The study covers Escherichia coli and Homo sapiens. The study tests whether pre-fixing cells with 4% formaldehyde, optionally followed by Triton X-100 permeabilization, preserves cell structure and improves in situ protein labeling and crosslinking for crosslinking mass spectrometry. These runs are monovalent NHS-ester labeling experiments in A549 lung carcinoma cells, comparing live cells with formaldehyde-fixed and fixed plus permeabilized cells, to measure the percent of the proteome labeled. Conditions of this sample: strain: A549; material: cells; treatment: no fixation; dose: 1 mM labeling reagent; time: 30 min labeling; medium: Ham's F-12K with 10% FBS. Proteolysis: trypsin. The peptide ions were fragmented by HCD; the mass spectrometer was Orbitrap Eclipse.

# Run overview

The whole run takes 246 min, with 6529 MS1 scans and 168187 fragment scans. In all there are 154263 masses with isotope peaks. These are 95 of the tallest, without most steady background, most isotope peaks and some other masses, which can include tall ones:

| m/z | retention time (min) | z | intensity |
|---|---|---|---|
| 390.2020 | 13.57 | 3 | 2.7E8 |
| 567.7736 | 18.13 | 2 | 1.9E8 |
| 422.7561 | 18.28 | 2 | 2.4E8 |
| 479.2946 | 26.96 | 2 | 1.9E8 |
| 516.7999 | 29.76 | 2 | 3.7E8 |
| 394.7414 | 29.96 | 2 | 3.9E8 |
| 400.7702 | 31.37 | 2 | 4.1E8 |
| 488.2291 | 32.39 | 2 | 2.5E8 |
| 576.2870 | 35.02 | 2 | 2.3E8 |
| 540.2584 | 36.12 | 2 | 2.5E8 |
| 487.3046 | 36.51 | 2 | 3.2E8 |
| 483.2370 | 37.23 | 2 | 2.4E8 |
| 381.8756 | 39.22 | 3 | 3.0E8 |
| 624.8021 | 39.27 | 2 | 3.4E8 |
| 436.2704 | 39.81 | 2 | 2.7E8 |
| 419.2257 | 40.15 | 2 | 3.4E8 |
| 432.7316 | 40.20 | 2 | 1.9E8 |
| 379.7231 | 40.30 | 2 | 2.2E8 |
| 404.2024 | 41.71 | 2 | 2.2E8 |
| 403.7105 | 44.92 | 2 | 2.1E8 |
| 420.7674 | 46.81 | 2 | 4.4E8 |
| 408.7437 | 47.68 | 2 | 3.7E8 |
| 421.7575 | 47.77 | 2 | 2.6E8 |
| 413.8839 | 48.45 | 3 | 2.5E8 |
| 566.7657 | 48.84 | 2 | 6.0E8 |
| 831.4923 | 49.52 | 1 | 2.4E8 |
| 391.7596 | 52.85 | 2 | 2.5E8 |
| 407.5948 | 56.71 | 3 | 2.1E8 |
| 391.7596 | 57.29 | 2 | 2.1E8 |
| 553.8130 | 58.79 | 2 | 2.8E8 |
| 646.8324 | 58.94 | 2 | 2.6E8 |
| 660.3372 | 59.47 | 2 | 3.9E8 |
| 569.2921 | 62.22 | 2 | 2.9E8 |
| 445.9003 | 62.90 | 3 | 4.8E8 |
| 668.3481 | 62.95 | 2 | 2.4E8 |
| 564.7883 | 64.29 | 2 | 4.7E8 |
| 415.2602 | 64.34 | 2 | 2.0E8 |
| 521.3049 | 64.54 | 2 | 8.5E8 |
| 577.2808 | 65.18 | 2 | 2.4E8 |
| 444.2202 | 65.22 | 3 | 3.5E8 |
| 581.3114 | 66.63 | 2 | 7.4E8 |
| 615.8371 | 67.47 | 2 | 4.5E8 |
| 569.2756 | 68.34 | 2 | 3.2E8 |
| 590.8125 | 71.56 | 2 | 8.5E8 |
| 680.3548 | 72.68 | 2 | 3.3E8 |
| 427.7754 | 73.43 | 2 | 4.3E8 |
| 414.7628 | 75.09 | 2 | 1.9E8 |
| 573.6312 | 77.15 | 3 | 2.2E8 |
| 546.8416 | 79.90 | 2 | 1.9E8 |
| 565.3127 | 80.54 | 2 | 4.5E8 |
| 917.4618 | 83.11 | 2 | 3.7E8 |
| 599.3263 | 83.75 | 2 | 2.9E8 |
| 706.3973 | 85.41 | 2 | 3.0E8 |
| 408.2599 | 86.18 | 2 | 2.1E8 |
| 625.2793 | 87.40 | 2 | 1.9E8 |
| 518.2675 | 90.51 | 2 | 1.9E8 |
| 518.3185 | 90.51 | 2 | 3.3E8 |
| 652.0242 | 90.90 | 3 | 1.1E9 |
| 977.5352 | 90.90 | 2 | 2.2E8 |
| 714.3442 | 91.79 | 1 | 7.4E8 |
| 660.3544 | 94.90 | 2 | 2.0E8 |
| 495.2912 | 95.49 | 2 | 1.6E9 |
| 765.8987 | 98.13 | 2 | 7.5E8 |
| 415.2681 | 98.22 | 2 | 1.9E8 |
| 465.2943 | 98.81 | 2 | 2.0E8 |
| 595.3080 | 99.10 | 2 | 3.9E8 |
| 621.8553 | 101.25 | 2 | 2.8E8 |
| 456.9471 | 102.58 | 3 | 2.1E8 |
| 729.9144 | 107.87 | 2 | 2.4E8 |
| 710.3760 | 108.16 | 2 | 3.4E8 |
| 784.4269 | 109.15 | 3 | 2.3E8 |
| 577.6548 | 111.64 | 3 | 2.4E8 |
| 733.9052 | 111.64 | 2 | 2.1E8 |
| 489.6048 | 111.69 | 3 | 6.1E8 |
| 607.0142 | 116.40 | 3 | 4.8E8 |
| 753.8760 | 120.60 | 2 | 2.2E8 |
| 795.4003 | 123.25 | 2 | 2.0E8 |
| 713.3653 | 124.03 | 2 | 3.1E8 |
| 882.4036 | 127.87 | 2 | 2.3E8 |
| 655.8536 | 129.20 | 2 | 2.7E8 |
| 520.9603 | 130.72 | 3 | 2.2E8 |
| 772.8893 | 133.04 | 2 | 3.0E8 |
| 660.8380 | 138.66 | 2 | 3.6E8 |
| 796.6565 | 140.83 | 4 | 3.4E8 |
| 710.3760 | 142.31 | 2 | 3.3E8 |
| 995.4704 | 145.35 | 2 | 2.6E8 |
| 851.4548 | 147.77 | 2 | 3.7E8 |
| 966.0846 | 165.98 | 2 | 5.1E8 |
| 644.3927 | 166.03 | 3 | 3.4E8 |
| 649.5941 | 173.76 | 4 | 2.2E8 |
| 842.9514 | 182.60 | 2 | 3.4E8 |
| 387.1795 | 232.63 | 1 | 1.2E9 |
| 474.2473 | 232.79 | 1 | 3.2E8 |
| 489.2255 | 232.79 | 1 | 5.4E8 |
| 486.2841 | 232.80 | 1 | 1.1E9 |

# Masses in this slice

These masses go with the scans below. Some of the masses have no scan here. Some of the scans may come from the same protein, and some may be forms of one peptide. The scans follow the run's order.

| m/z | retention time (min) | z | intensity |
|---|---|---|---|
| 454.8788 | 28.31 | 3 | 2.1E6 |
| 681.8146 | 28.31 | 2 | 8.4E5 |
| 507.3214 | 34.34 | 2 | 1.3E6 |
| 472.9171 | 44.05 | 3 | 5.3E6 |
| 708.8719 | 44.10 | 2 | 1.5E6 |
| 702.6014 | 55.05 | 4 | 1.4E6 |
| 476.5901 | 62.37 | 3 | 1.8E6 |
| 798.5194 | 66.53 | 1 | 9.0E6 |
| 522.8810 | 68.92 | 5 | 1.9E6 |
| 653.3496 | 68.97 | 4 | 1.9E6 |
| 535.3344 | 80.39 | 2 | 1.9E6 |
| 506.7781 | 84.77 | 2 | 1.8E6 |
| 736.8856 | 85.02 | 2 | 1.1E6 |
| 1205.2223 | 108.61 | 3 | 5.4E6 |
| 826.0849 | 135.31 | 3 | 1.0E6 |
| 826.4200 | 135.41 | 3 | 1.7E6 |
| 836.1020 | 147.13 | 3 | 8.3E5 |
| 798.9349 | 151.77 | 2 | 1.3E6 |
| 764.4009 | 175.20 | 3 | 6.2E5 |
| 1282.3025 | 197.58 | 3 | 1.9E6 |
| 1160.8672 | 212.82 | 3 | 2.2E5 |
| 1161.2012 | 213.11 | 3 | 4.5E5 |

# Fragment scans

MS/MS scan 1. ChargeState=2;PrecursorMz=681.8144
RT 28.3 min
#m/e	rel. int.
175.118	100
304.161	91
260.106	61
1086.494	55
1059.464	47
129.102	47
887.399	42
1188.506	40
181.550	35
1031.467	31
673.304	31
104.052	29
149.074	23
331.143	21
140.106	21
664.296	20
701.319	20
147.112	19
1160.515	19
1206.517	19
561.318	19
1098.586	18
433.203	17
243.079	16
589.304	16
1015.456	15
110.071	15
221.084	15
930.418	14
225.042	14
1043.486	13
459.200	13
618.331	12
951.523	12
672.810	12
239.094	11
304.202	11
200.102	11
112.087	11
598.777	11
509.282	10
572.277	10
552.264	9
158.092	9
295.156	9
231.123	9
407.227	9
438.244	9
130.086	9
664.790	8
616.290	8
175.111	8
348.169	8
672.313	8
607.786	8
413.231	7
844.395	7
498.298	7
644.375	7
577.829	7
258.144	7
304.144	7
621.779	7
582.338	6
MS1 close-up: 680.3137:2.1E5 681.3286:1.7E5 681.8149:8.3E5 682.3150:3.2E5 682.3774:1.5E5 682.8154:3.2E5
First choice: MQAQWEREER - 99%
From: Scaffold attachment factor B1 (SAFB, Q15424)
Fragment ions:
y1	175.118
y2	304.161
y3	433.203
y4	589.304
y8^2	552.264
y9^2	616.290
b2	260.106
b3	331.143
b4	459.200
b7	930.418
b8	1059.464
b9	1188.506
y1-NH3	158.092
y4-NH3	572.277
y5-NH3	701.319
y6-NH3	887.399
y7-NH3	1015.456
y8-NH3	1086.494
b2-NH3	243.079
a8	1031.467
a9	1160.515
parent-H2O^2	672.810
parent-NH3^2	673.304
internal QA	200.102
immonium M	104.052
immonium R-NH3	112.087

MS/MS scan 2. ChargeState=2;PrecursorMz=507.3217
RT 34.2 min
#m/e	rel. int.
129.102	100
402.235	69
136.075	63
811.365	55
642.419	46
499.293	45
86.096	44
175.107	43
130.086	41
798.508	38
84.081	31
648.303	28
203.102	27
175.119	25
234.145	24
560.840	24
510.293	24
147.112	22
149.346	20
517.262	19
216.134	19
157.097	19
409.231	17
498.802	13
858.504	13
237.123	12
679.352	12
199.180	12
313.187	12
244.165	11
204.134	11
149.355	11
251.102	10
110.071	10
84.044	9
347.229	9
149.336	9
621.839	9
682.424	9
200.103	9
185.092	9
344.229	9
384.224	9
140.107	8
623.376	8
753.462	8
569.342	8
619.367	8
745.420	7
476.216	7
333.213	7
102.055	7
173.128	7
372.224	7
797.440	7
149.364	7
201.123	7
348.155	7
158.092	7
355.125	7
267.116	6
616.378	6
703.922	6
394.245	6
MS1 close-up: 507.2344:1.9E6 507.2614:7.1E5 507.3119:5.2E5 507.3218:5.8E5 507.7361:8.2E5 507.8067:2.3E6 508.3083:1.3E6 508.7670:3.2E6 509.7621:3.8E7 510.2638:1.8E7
First choice: SKGVPVISVK - 90%
From: Scaffold attachment factor B1 (SAFB, Q15424)
Fragment ions:
y1	147.112
y3	333.213
y6	642.419
y8	798.508
b2	216.134
b4	372.224
y1-H2O	129.102
y1-NH3	130.086
a4	344.229
immonium K-NH3	84.081
immonium L/I	86.096
Probably mixed in: RLEAVLASR, charge 2, m/z 507.81; its peaks: y1 175.119, b5 569.342, y6 616.378, b6 682.424, y7 745.420, b7 753.462, y8 858.504

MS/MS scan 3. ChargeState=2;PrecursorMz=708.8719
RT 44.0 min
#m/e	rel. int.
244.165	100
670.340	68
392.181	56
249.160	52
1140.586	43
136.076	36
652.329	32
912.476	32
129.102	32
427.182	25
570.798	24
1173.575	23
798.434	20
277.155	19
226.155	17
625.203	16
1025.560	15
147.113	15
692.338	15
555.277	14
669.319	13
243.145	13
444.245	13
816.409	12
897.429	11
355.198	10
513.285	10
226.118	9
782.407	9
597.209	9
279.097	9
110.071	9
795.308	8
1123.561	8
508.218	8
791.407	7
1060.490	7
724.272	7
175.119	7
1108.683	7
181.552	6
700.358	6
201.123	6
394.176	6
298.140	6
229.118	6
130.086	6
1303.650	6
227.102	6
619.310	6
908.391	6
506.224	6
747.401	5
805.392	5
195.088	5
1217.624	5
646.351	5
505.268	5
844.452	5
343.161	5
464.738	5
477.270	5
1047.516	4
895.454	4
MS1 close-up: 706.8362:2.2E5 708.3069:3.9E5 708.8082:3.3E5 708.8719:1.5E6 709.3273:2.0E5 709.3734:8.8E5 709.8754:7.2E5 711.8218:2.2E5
First choice: IYDLNKPEAEPK - 99%
From: Serine-threonine kinase receptor-associated protein (STRAP, Q9Y3F4)
Fragment ions:
y1	147.113
y2	244.165
y4	444.245
y6	670.340
y7	798.434
y8	912.476
y9	1025.560
y9^2	513.285
y10	1140.586
y10^2	570.798
y11	1303.650
y11^2	652.329
b2	277.155
b3	392.181
b4	505.268
b5	619.310
b6	747.401
b7	844.452
b10	1173.575
y1-H2O	129.102
y1-NH3	130.086
y2-H2O	226.155
y3-H2O	355.198
y5-H2O	555.277
y8-NH3	895.454
y10-NH3	1123.561
a2	249.160
a4	477.270
parent-NH3^2	700.358
internal DL-CO	201.123
internal PE	227.102
internal DL	229.118
internal NK	243.145
internal YD	279.097
internal PEA	298.140
internal DLN	343.161
internal PEAE	427.182
internal YDLN	506.224
immonium Y	136.076

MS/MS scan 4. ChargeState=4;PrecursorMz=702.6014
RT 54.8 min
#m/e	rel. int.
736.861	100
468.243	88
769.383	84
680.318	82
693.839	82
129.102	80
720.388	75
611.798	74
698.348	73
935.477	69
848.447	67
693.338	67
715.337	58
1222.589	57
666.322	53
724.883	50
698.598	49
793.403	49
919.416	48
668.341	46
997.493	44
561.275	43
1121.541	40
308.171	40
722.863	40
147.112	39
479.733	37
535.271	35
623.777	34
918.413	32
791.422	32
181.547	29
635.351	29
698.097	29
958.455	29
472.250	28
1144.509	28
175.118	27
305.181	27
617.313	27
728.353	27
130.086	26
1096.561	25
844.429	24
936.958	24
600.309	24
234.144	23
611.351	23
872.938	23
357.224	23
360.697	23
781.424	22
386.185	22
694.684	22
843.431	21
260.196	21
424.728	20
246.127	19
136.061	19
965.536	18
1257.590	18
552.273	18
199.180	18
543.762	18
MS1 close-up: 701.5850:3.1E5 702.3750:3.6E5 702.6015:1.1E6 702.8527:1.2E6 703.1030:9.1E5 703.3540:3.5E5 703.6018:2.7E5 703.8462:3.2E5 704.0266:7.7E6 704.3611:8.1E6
First choice: QRPPSGAGSVTPERM(+15.99)EGNHLHRYSK - 35%; other - 65%
Fragment ions:
y1	147.112
y2	234.144
y20^2	1121.541
y1-H2O	129.102
y1-NH3	130.086
y10-H2O	1222.589
y10-H2O^2	611.798
parent-H2O^4	698.097
parent-NH3^4	698.348
parent-NH3^4 isotope	698.598

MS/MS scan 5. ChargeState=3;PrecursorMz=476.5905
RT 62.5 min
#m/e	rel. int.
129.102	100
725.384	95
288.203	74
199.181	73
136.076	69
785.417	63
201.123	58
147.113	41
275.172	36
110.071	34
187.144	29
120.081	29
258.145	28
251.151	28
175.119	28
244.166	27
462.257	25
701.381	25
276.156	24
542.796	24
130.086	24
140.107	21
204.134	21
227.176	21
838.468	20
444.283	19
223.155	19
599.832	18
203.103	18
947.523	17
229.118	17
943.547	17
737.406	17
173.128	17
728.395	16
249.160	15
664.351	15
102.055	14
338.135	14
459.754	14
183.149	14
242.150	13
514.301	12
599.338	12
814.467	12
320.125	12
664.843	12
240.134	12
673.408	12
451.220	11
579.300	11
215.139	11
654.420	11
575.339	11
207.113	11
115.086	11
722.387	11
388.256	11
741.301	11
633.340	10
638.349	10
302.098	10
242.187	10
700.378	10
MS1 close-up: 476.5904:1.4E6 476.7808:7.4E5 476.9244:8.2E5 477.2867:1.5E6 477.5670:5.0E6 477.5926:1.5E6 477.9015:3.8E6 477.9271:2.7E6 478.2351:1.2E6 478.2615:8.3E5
First choice: TELHGK(+56.03)MISVEK - 85%; other - 15%
From: Scaffold attachment factor B1 (SAFB, Q15424)
Fragment ions:
y1	147.113
y2	276.156
y4	462.257
y5	575.339
y8	947.523
y9^2	542.796
y10^2	599.338
b6	722.387
y1-H2O	129.102
y1-NH3	130.086
y2-H2O	258.145
a2	203.103
immonium E	102.055
immonium H	110.071

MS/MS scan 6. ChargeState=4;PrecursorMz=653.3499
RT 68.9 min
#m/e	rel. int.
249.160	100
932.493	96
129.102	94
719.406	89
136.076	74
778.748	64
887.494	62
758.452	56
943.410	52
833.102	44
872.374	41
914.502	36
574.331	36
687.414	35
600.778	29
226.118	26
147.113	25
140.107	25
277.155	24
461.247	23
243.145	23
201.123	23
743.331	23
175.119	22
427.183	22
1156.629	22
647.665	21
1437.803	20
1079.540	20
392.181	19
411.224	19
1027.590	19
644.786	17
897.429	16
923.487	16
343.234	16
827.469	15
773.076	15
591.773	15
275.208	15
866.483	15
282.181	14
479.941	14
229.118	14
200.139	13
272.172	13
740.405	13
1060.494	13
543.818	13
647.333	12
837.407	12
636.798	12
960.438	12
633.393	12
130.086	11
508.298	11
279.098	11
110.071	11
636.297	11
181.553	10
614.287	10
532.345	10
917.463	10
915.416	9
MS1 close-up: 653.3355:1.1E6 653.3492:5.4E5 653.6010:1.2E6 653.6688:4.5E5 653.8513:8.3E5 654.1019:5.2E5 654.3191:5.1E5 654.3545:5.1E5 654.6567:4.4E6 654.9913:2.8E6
Compared with scan 3, this peptide measures about 1193.64 Da heavier. Recurring here: that scan's b2, b3 and y1. Shifted by that mass: that scan's y2 to 1437.803 (y13 here).
First choice: IYDLNKPEAEPK(+56.03)EISGHTSGIKK - 90%
From: Serine-threonine kinase receptor-associated protein (STRAP, Q9Y3F4)
Fragment ions:
y1	147.113
y2	275.208
y5	532.345
y6	633.393
y8	827.469
y9	914.502
y10	1027.590
y11	1156.629
y13	1437.803
y13^2	719.406
y13^3	479.941
y17^2	932.493
y20^3	740.405
y21^3	778.748
y22^3	833.102
b2	277.155
b3	392.181
y1-H2O	129.102
y1-NH3	130.086
y17-H2O^2	923.487
a2	249.160
internal IS	201.123
internal DL	229.118
internal NK	243.145
internal YD	279.098
internal PK(+56.03)	282.181
internal EPK(+56.03)	411.224
internal PEAE	427.183
immonium H	110.071
immonium Y	136.076

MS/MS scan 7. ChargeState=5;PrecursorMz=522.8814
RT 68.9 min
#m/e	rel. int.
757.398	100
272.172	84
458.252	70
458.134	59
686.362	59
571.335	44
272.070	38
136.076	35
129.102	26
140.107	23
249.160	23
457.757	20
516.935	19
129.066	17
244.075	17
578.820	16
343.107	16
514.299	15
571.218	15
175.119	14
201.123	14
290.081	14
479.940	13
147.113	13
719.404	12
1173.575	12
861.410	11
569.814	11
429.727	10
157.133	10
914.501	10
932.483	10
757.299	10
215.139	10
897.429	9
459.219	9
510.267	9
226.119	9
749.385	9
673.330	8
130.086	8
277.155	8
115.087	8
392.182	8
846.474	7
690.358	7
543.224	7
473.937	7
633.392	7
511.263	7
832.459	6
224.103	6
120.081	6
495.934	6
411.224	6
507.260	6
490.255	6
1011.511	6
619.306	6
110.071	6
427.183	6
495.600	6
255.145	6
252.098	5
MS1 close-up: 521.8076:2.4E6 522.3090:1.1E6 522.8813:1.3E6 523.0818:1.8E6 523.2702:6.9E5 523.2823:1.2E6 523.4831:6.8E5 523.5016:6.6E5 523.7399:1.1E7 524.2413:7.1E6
First choice: IYDLNKPEAEPK(+56.03)EISGHTSGIKK - 40%; other - 60%
From: Serine-threonine kinase receptor-associated protein (STRAP, Q9Y3F4), if the peptide is right
Fragment ions:
y1	147.113
y6	633.392
y9	914.501
y9^2	457.757
y10^2	514.299
y11^2	578.820
y13^2	719.404
y13^3	479.940
b2	277.155
b3	392.182
b5	619.306
b10	1173.575
y1-H2O	129.102
y1-NH3	130.086
y11-H2O^2	569.814
a2	249.160
internal EPK(+56.03)	411.224
internal PEAE	427.183
immonium H	110.071
immonium Y	136.076

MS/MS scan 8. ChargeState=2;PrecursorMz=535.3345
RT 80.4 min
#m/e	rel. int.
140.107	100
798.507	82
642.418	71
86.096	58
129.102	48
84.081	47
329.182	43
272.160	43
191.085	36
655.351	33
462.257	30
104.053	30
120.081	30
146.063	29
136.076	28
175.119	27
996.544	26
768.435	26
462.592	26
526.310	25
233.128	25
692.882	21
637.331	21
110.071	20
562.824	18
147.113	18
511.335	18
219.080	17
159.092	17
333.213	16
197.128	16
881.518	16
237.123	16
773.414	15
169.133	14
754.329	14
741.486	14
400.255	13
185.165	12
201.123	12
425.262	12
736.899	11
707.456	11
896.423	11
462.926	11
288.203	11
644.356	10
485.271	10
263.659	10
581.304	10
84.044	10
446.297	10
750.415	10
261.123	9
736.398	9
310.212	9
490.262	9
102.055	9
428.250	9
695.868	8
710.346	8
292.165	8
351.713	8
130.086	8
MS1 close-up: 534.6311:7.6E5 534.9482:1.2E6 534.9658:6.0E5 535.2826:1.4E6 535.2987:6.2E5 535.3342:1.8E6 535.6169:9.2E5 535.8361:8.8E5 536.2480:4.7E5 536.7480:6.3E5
Relative to scan 2, the neutral mass is about 56.03 Da heavier. Shared peaks include that scan's y1, y3, y6 and y8. Moved by the same mass: scan 2's b2 to 272.160, b4 to 428.250.
First choice: SK(+56.03)GVPVISVK - 90%
From: Scaffold attachment factor B1 (SAFB, Q15424)
Fragment ions:
y1	147.113
y3	333.213
y4	446.297
y6	642.418
y7	741.486
y8	798.507
b2	272.160
b3	329.182
b4	428.250
y1-H2O	129.102
y1-NH3	130.086
a4	400.255
internal PVI	310.212
immonium K-NH3	84.081
immonium L/I	86.096

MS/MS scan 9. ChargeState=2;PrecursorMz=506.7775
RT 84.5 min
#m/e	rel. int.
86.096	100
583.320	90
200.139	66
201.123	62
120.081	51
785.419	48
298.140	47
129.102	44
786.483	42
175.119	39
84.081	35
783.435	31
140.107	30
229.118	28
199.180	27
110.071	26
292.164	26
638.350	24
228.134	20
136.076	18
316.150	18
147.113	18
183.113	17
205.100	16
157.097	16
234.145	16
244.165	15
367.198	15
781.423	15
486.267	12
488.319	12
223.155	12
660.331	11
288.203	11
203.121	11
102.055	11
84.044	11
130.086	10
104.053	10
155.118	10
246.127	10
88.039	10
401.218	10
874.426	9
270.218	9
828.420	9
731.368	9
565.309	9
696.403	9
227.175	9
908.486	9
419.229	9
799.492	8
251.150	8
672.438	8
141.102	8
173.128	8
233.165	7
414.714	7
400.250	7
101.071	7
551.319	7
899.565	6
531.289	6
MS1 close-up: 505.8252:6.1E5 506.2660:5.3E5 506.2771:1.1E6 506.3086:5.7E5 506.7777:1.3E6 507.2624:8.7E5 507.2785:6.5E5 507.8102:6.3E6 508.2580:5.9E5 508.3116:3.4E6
First choice: DLSLPPVDR picked at isotope +1 - 80%; other - 20%
From: Puromycin-sensitive aminopeptidase (NPEPPS, P55786), if the peptide is right
Fragment ions:
y1	175.119
y4	486.267
y5	583.320
y5^2	292.164
y6	696.403
y7	783.435
b2	229.118
b3	316.150
y5-H2O	565.309
b3-H2O	298.140
a1	88.039
a2	201.123
immonium L/I	86.096

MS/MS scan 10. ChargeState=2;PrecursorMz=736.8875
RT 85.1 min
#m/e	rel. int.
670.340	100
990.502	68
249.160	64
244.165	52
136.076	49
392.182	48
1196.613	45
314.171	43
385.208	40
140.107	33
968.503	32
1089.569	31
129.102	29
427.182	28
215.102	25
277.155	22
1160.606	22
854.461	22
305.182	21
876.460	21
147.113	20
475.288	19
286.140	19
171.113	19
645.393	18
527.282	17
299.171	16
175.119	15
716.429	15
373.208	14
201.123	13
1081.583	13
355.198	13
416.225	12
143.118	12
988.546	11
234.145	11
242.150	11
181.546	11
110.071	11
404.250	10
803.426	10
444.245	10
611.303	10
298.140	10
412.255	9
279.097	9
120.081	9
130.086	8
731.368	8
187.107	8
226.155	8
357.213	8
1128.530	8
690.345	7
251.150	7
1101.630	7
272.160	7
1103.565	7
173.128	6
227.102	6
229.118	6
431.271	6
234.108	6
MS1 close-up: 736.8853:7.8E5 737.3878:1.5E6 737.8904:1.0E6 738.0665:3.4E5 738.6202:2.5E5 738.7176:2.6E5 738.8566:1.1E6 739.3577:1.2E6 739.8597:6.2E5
Compared with scan 3, this peptide measures about 56.03 Da heavier. Recurring here: scan 3's b2, b3, y1, y2, y4 and y6. Shifted by that mass: scan 3's b6 to 803.426, y7 to 854.461, y8 to 968.503, y9 to 1081.583, y10 to 1196.613.
First choice: IYDLNK(+56.03)PEAEPK - 90%
From: Serine-threonine kinase receptor-associated protein (STRAP, Q9Y3F4)
Fragment ions:
y1	147.113
y2	244.165
y3	373.208
y4	444.245
y6	670.340
y7	854.461
y8	968.503
y9	1081.583
y10	1196.613
b2	277.155
b3	392.182
b6	803.426
y1-H2O	129.102
y1-NH3	130.086
y2-H2O	226.155
y3-H2O	355.198
a2	249.160
internal DL-CO	201.123
internal PE	227.102
internal DL	229.118
internal YD	279.097
internal PEA	298.140
internal NK(+56.03)	299.171
internal LNK(+56.03)	412.255
internal PEAE	427.182
internal DLNK(+56.03)	527.282
immonium Y	136.076

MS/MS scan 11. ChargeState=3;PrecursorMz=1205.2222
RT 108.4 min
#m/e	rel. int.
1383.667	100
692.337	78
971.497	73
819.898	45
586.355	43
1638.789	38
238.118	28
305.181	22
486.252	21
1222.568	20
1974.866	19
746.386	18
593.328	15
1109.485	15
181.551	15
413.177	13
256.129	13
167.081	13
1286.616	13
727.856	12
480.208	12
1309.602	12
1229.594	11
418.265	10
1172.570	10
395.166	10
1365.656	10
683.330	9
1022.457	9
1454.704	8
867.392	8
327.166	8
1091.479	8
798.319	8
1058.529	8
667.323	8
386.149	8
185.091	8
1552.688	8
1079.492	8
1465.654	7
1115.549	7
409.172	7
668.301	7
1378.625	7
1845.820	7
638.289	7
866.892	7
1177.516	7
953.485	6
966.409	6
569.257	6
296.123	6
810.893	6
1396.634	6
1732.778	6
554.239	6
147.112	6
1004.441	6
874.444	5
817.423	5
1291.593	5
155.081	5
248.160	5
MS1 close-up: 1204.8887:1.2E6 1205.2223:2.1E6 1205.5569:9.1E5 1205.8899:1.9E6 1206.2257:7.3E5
First choice: not identified

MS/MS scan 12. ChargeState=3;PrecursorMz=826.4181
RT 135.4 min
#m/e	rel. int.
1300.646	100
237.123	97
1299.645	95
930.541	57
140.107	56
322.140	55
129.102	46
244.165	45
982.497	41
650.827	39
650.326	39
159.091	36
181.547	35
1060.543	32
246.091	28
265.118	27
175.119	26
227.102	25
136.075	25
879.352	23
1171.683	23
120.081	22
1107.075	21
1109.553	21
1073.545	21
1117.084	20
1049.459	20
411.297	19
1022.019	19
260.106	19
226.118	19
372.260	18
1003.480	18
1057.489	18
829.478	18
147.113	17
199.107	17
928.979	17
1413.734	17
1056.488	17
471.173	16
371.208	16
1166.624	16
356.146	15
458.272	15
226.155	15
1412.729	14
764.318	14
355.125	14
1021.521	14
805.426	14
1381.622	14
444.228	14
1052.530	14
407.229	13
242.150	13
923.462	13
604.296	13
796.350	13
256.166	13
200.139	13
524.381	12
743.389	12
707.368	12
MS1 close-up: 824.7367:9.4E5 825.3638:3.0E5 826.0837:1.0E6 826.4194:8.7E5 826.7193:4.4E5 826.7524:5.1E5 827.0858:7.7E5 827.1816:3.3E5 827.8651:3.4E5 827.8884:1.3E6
First choice: TYGLWK(+57.02)C(+57.02)VLPEEDSGELAKPK - 75%; other - 25%
From: Serine-threonine kinase receptor-associated protein (STRAP, Q9Y3F4), if the peptide is right
Fragment ions:
y1	147.113
y2	244.165
y3	372.260
y8	829.478
y10	1073.545
y12	1299.645
y12^2	650.326
y13	1412.729
y16^2	928.979
y17^2	1022.019
y19^2	1107.075
b2	265.118
b3	322.140
y1-H2O	129.102
y2-H2O	226.155
a2	237.123
internal PEE	356.146
internal PEED	471.173
immonium Y	136.075
immonium W	159.091
y12^2 isotope	650.827
y12 isotope	1300.646
y13 isotope	1413.734

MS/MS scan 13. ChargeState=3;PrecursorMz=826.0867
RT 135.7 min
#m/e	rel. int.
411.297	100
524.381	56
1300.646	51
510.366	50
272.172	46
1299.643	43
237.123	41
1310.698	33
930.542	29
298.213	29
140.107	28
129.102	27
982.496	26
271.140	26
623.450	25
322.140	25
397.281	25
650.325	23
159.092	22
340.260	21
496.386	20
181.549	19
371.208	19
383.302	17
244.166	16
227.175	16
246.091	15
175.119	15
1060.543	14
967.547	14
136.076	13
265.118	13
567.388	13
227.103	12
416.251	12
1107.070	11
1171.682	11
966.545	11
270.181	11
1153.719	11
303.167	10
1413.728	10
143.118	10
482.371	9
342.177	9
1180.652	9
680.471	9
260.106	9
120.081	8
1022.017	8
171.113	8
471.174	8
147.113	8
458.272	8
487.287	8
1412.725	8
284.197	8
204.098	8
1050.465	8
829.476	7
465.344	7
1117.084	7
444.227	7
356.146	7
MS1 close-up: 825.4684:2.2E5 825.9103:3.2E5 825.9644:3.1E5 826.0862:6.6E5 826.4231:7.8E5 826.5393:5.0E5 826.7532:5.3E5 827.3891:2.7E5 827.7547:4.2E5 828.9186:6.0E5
First choice: TYGLWK(+56.03)C(+57.02)VLPEEDSGELAKPK - 40%; other - 60%
From: Serine-threonine kinase receptor-associated protein (STRAP, Q9Y3F4), if the peptide is right
Fragment ions:
y1	147.113
y2	244.166
y8	829.476
y12	1299.643
y12^2	650.325
y13	1412.725
b2	265.118
b3	322.140
y1-H2O	129.102
y5-NH3^2	270.181
a2	237.123
immonium Y	136.076
immonium W	159.092
y12 isotope	1300.646
y13 isotope	1413.728

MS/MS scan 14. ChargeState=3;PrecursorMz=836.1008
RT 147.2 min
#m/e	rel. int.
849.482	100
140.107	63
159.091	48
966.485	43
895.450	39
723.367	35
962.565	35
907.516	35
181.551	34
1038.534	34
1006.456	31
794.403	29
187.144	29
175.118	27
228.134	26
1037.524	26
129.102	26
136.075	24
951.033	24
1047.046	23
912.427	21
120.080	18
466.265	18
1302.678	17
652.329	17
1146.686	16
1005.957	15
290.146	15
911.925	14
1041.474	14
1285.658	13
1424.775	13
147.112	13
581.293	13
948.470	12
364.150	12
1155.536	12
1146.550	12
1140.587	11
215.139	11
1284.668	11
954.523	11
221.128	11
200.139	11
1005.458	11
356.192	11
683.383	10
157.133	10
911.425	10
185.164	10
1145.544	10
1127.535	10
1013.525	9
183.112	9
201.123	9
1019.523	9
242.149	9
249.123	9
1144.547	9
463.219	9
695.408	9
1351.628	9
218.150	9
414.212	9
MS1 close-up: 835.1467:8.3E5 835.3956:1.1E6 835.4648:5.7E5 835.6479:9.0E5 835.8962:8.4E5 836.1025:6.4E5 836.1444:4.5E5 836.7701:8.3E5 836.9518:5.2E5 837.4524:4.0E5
First choice: GAVWGATLNKDATK(+56.03)AATAAADFTAK - 80%; GAVWGATLNK(+56.03)DATKAATAAADFTAK - 10%
From: Serine-threonine kinase receptor-associated protein (STRAP, Q9Y3F4)
Fragment ions for the first candidate:
y1	147.112
y2	218.150
y4	466.265
y5	581.293
y6	652.329
y7	723.367
y8	794.403
y9	895.450
y10	966.485
y11	1037.524
y21^2	1047.046
b3	228.134
b4	414.212
b13	1285.658
y1-H2O	129.102
y2-NH3	201.123
y10-H2O	948.470
y11-H2O	1019.523
y21-NH3^2	1038.534
a3	200.139
internal DFT	364.150
immonium F	120.080
immonium W	159.091

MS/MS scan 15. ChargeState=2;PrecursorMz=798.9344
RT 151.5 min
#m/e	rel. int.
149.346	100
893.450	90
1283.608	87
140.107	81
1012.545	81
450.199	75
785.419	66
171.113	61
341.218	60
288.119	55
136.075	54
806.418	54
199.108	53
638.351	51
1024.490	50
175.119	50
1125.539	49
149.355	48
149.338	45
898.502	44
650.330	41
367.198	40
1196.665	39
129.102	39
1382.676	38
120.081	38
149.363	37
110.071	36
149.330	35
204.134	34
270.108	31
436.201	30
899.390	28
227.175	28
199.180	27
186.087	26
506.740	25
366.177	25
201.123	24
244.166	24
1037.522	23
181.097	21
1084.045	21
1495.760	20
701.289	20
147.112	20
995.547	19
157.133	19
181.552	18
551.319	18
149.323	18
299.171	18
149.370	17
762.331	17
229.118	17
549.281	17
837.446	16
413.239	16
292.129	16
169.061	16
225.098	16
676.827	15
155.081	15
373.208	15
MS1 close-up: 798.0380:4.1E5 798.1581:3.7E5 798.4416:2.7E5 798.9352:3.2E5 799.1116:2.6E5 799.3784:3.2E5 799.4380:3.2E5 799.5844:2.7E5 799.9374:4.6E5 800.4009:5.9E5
First choice: ATDLK(+56.03)NLFSK(+56.03)YGK - 90%
From: Scaffold attachment factor B1 (SAFB, Q15424) (or a close relative)
Fragment ions:
y1	147.112
y2	204.134
y3	367.198
y4	551.319
y5	638.351
y6	785.419
y7	898.502
y8	1012.545
y9	1196.665
b3	288.119
y1-H2O	129.102
b2-H2O	155.081
b3-H2O	270.108
internal DLK(+56.03)	413.239
immonium F	120.081
immonium Y	136.075

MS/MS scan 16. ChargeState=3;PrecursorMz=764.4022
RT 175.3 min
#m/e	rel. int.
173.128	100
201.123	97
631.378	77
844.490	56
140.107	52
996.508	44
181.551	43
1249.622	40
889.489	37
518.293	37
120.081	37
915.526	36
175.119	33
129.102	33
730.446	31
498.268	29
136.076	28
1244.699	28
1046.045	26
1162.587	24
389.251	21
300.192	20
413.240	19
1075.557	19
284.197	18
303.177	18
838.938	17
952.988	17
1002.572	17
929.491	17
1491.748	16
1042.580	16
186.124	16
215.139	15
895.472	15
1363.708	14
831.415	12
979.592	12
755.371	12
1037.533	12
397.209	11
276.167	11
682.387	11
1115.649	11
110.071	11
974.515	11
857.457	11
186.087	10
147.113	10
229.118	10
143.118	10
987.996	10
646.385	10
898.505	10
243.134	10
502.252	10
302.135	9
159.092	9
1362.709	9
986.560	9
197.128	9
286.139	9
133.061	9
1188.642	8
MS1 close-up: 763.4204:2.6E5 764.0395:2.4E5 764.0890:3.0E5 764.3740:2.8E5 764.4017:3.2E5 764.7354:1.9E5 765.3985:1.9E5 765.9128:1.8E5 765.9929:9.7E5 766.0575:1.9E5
First choice: SLVSDIGKELSSC(+57.02)ANVLELTR - 99%
From: Pseudouridylate synthase TRUB1 (TRUB1, Q8WWH5)
Fragment ions:
y1	175.119
y2	276.167
y3	389.251
y4	518.293
y5	631.378
y6	730.446
y7	844.490
y8	915.526
y9	1075.557
y10	1162.587
y11	1249.622
y12	1362.709
y13	1491.748
y15^2	838.938
y16^2	895.472
y17^2	952.988
y18^2	996.508
y19^2	1046.045
b2	201.123
b3	300.192
b5	502.252
b9	929.491
b10	1042.580
y3-H2O^2	186.124
y8-NH3	898.505
y18-NH3^2	987.996
y19-NH3^2	1037.533
a2	173.128
internal AN	186.087
internal LT-H2O	197.128
internal LT	215.139
internal DI	229.118
internal EL	243.134
internal DIG	286.139
internal VSD	302.135
y12 isotope	1363.708

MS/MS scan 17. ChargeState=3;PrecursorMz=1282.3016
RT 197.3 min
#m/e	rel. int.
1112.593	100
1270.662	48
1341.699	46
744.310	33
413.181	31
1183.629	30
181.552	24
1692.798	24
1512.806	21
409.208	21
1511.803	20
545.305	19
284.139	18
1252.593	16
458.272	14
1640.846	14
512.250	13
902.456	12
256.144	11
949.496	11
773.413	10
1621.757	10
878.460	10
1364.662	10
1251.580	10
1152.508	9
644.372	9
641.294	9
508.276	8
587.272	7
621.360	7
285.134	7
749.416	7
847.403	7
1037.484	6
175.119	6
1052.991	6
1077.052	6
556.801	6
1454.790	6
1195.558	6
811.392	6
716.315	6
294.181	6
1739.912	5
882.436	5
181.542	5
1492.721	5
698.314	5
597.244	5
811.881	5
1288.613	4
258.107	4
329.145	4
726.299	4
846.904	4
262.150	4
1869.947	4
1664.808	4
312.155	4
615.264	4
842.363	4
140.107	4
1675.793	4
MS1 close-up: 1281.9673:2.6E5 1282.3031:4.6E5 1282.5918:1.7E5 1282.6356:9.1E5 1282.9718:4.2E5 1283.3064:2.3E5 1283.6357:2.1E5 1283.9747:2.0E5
First choice: unassigned
A peptide near this m/z would explain some peaks: FHSGWEPPVDVLQEAPWEVEGLASAPIEEVSPVSR, charge 3, m/z 1281.97; its peaks: y1 175.119, y2 262.150, b2 285.134, y4 458.272, y5 545.305, b5 615.264, y6 644.372, b6 744.310, y7 773.413, y8 902.456, b9 1037.484, y10 1112.593, b10 1152.508, y11 1183.629, b11 1251.580, y12 1270.662, y13 1341.699, b12 1364.662, y14 1454.790, b13 1492.721, y15 1511.803, b14 1621.757, y16 1640.846, b15 1692.798, y17 1739.912

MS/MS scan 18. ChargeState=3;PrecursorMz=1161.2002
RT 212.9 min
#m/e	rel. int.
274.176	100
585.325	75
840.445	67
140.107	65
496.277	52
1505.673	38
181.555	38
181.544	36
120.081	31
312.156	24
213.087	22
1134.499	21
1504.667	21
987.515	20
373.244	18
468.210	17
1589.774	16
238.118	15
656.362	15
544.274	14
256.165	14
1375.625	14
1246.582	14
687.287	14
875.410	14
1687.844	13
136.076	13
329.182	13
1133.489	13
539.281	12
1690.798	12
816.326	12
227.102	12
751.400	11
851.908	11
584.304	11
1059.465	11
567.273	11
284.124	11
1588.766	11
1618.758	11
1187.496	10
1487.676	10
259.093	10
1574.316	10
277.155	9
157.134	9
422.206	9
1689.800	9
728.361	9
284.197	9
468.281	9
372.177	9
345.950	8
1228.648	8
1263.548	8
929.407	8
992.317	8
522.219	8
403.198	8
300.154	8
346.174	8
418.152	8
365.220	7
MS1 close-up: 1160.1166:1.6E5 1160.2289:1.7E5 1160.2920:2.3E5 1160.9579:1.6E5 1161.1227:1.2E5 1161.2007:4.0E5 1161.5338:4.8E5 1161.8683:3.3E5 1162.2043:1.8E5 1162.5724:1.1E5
First choice: IGFPETTEEELEEIASENSDC(+57.02)IFPSAPDVK(+56.03)A picked at isotope +1 - 40%; other - 60%
From: Serine-threonine kinase receptor-associated protein (STRAP, Q9Y3F4), if the peptide is right
Fragment ions:
y2	274.176
y3	373.244
y5	585.325
y6	656.362
y8	840.445
y9	987.515
b5	544.274
b8	875.410
b10	1133.489
b11	1246.582
b12	1375.625
b13	1504.667
y2-H2O	256.165
b7-H2O	728.361
internal APD	284.124
internal PDV	312.156
internal EEL	372.177
internal FPSA	403.198
internal PSAPD	468.210
internal PDVK(+56.03)	496.277
internal PSAPDV	567.273
internal PETTEE	687.287
immonium F	120.081
b10 isotope	1134.499
b13 isotope	1505.673

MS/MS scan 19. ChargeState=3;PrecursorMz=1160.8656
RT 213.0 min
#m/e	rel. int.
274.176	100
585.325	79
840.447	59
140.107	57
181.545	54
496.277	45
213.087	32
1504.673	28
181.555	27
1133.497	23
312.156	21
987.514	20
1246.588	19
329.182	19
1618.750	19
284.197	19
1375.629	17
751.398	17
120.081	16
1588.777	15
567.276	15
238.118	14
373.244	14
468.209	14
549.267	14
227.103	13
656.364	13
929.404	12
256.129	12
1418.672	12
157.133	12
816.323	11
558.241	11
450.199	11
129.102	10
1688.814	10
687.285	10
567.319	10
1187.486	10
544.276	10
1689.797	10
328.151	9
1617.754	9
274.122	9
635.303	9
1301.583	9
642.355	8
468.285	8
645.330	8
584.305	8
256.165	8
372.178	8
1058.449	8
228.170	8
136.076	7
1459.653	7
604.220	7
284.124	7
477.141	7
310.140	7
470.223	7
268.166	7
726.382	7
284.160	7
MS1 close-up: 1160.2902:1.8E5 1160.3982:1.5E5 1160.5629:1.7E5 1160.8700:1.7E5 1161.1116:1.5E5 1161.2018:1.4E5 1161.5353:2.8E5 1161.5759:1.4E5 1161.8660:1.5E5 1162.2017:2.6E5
First choice: IGFPETTEEELEEIASENSDC(+57.02)IFPSAPDVK(+56.03)A - 40%; other - 60%
From: Serine-threonine kinase receptor-associated protein (STRAP, Q9Y3F4), if the peptide is right
Fragment ions:
y2	274.176
y3	373.244
y5	585.325
y6	656.364
y8	840.447
y9	987.514
b5	544.276
b6	645.330
b10	1133.497
b11	1246.588
b12	1375.629
b13	1504.673
b14	1617.754
y2-H2O	256.165
y5-H2O	567.319
y5-H2O^2	284.160
internal PSA-H2O	238.118
internal PSA	256.129
internal APD	284.124
internal PET-H2O	310.140
internal PDV	312.156
internal PET	328.151
internal EEL	372.178
internal PSAPD	468.209
internal NSDC(+57.02)	477.141
internal PDVK(+56.03)	496.277
internal PETTE	558.241
internal PSAPDV	567.276
internal PETTEE	687.285
immonium F	120.081

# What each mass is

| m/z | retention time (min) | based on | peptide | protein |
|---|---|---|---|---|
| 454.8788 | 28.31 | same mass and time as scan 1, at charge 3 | MQAQWEREER | SAFB |
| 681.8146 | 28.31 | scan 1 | MQAQWEREER | SAFB |
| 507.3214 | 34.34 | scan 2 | SKGVPVISVK | SAFB |
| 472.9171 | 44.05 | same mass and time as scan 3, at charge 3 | IYDLNKPEAEPK | STRAP |
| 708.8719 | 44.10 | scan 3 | IYDLNKPEAEPK | STRAP |
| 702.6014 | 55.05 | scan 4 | QRPPSGAGSVTPERM(+15.99)EGNHLHRYSK (only a guess) | - |
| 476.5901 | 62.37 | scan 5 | TELHGK(+56.03)MISVEK | SAFB |
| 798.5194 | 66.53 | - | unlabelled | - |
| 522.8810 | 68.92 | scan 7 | IYDLNKPEAEPK(+56.03)EISGHTSGIKK (only a guess) | STRAP, if the peptide is right |
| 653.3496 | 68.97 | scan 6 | IYDLNKPEAEPK(+56.03)EISGHTSGIKK | STRAP |
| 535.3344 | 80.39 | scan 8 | SK(+56.03)GVPVISVK | SAFB |
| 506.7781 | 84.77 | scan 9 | DLSLPPVDR picked at isotope +1 (uncertain) | NPEPPS, if the peptide is right |
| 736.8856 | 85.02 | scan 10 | IYDLNK(+56.03)PEAEPK | STRAP |
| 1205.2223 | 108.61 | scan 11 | unlabelled | - |
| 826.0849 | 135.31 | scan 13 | TYGLWK(+56.03)C(+57.02)VLPEEDSGELAKPK (only a guess) | STRAP, if the peptide is right |
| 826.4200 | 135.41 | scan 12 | TYGLWK(+57.02)C(+57.02)VLPEEDSGELAKPK (uncertain) | STRAP, if the peptide is right |
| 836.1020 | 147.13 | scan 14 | GAVWGATLNKDATK(+56.03)AATAAADFTAK (site uncertain) | STRAP |
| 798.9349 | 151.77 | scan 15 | ATDLK(+56.03)NLFSK(+56.03)YGK | SAFB (or a close relative) |
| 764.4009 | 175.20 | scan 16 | SLVSDIGKELSSC(+57.02)ANVLELTR | TRUB1 |
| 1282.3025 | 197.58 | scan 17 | unlabelled | - |
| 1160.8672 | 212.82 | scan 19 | IGFPETTEEELEEIASENSDC(+57.02)IFPSAPDVK(+56.03)A (only a guess) | STRAP, if the peptide is right |
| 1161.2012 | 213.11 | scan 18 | IGFPETTEEELEEIASENSDC(+57.02)IFPSAPDVK(+56.03)A picked at isotope +1 (only a guess) | STRAP, if the peptide is right |

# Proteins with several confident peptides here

- Scans 1, 2, 5, 8 and 15: 4 peptides of Scaffold attachment factor B1 (SAFB, Q15424). These scans cover residues 419-431, 470-481, 569-578 and 633-642 of its 915 residues. 1 of the peptides could also come from a close relative.
- Scans 3, 6, 10 and 14: 3 peptides of Serine-threonine kinase receptor-associated protein (STRAP, Q9Y3F4). These scans cover residues 60-84 and 126-148 of its 350 residues. Scans 7, 12, 13, 18 and 19 may belong here too.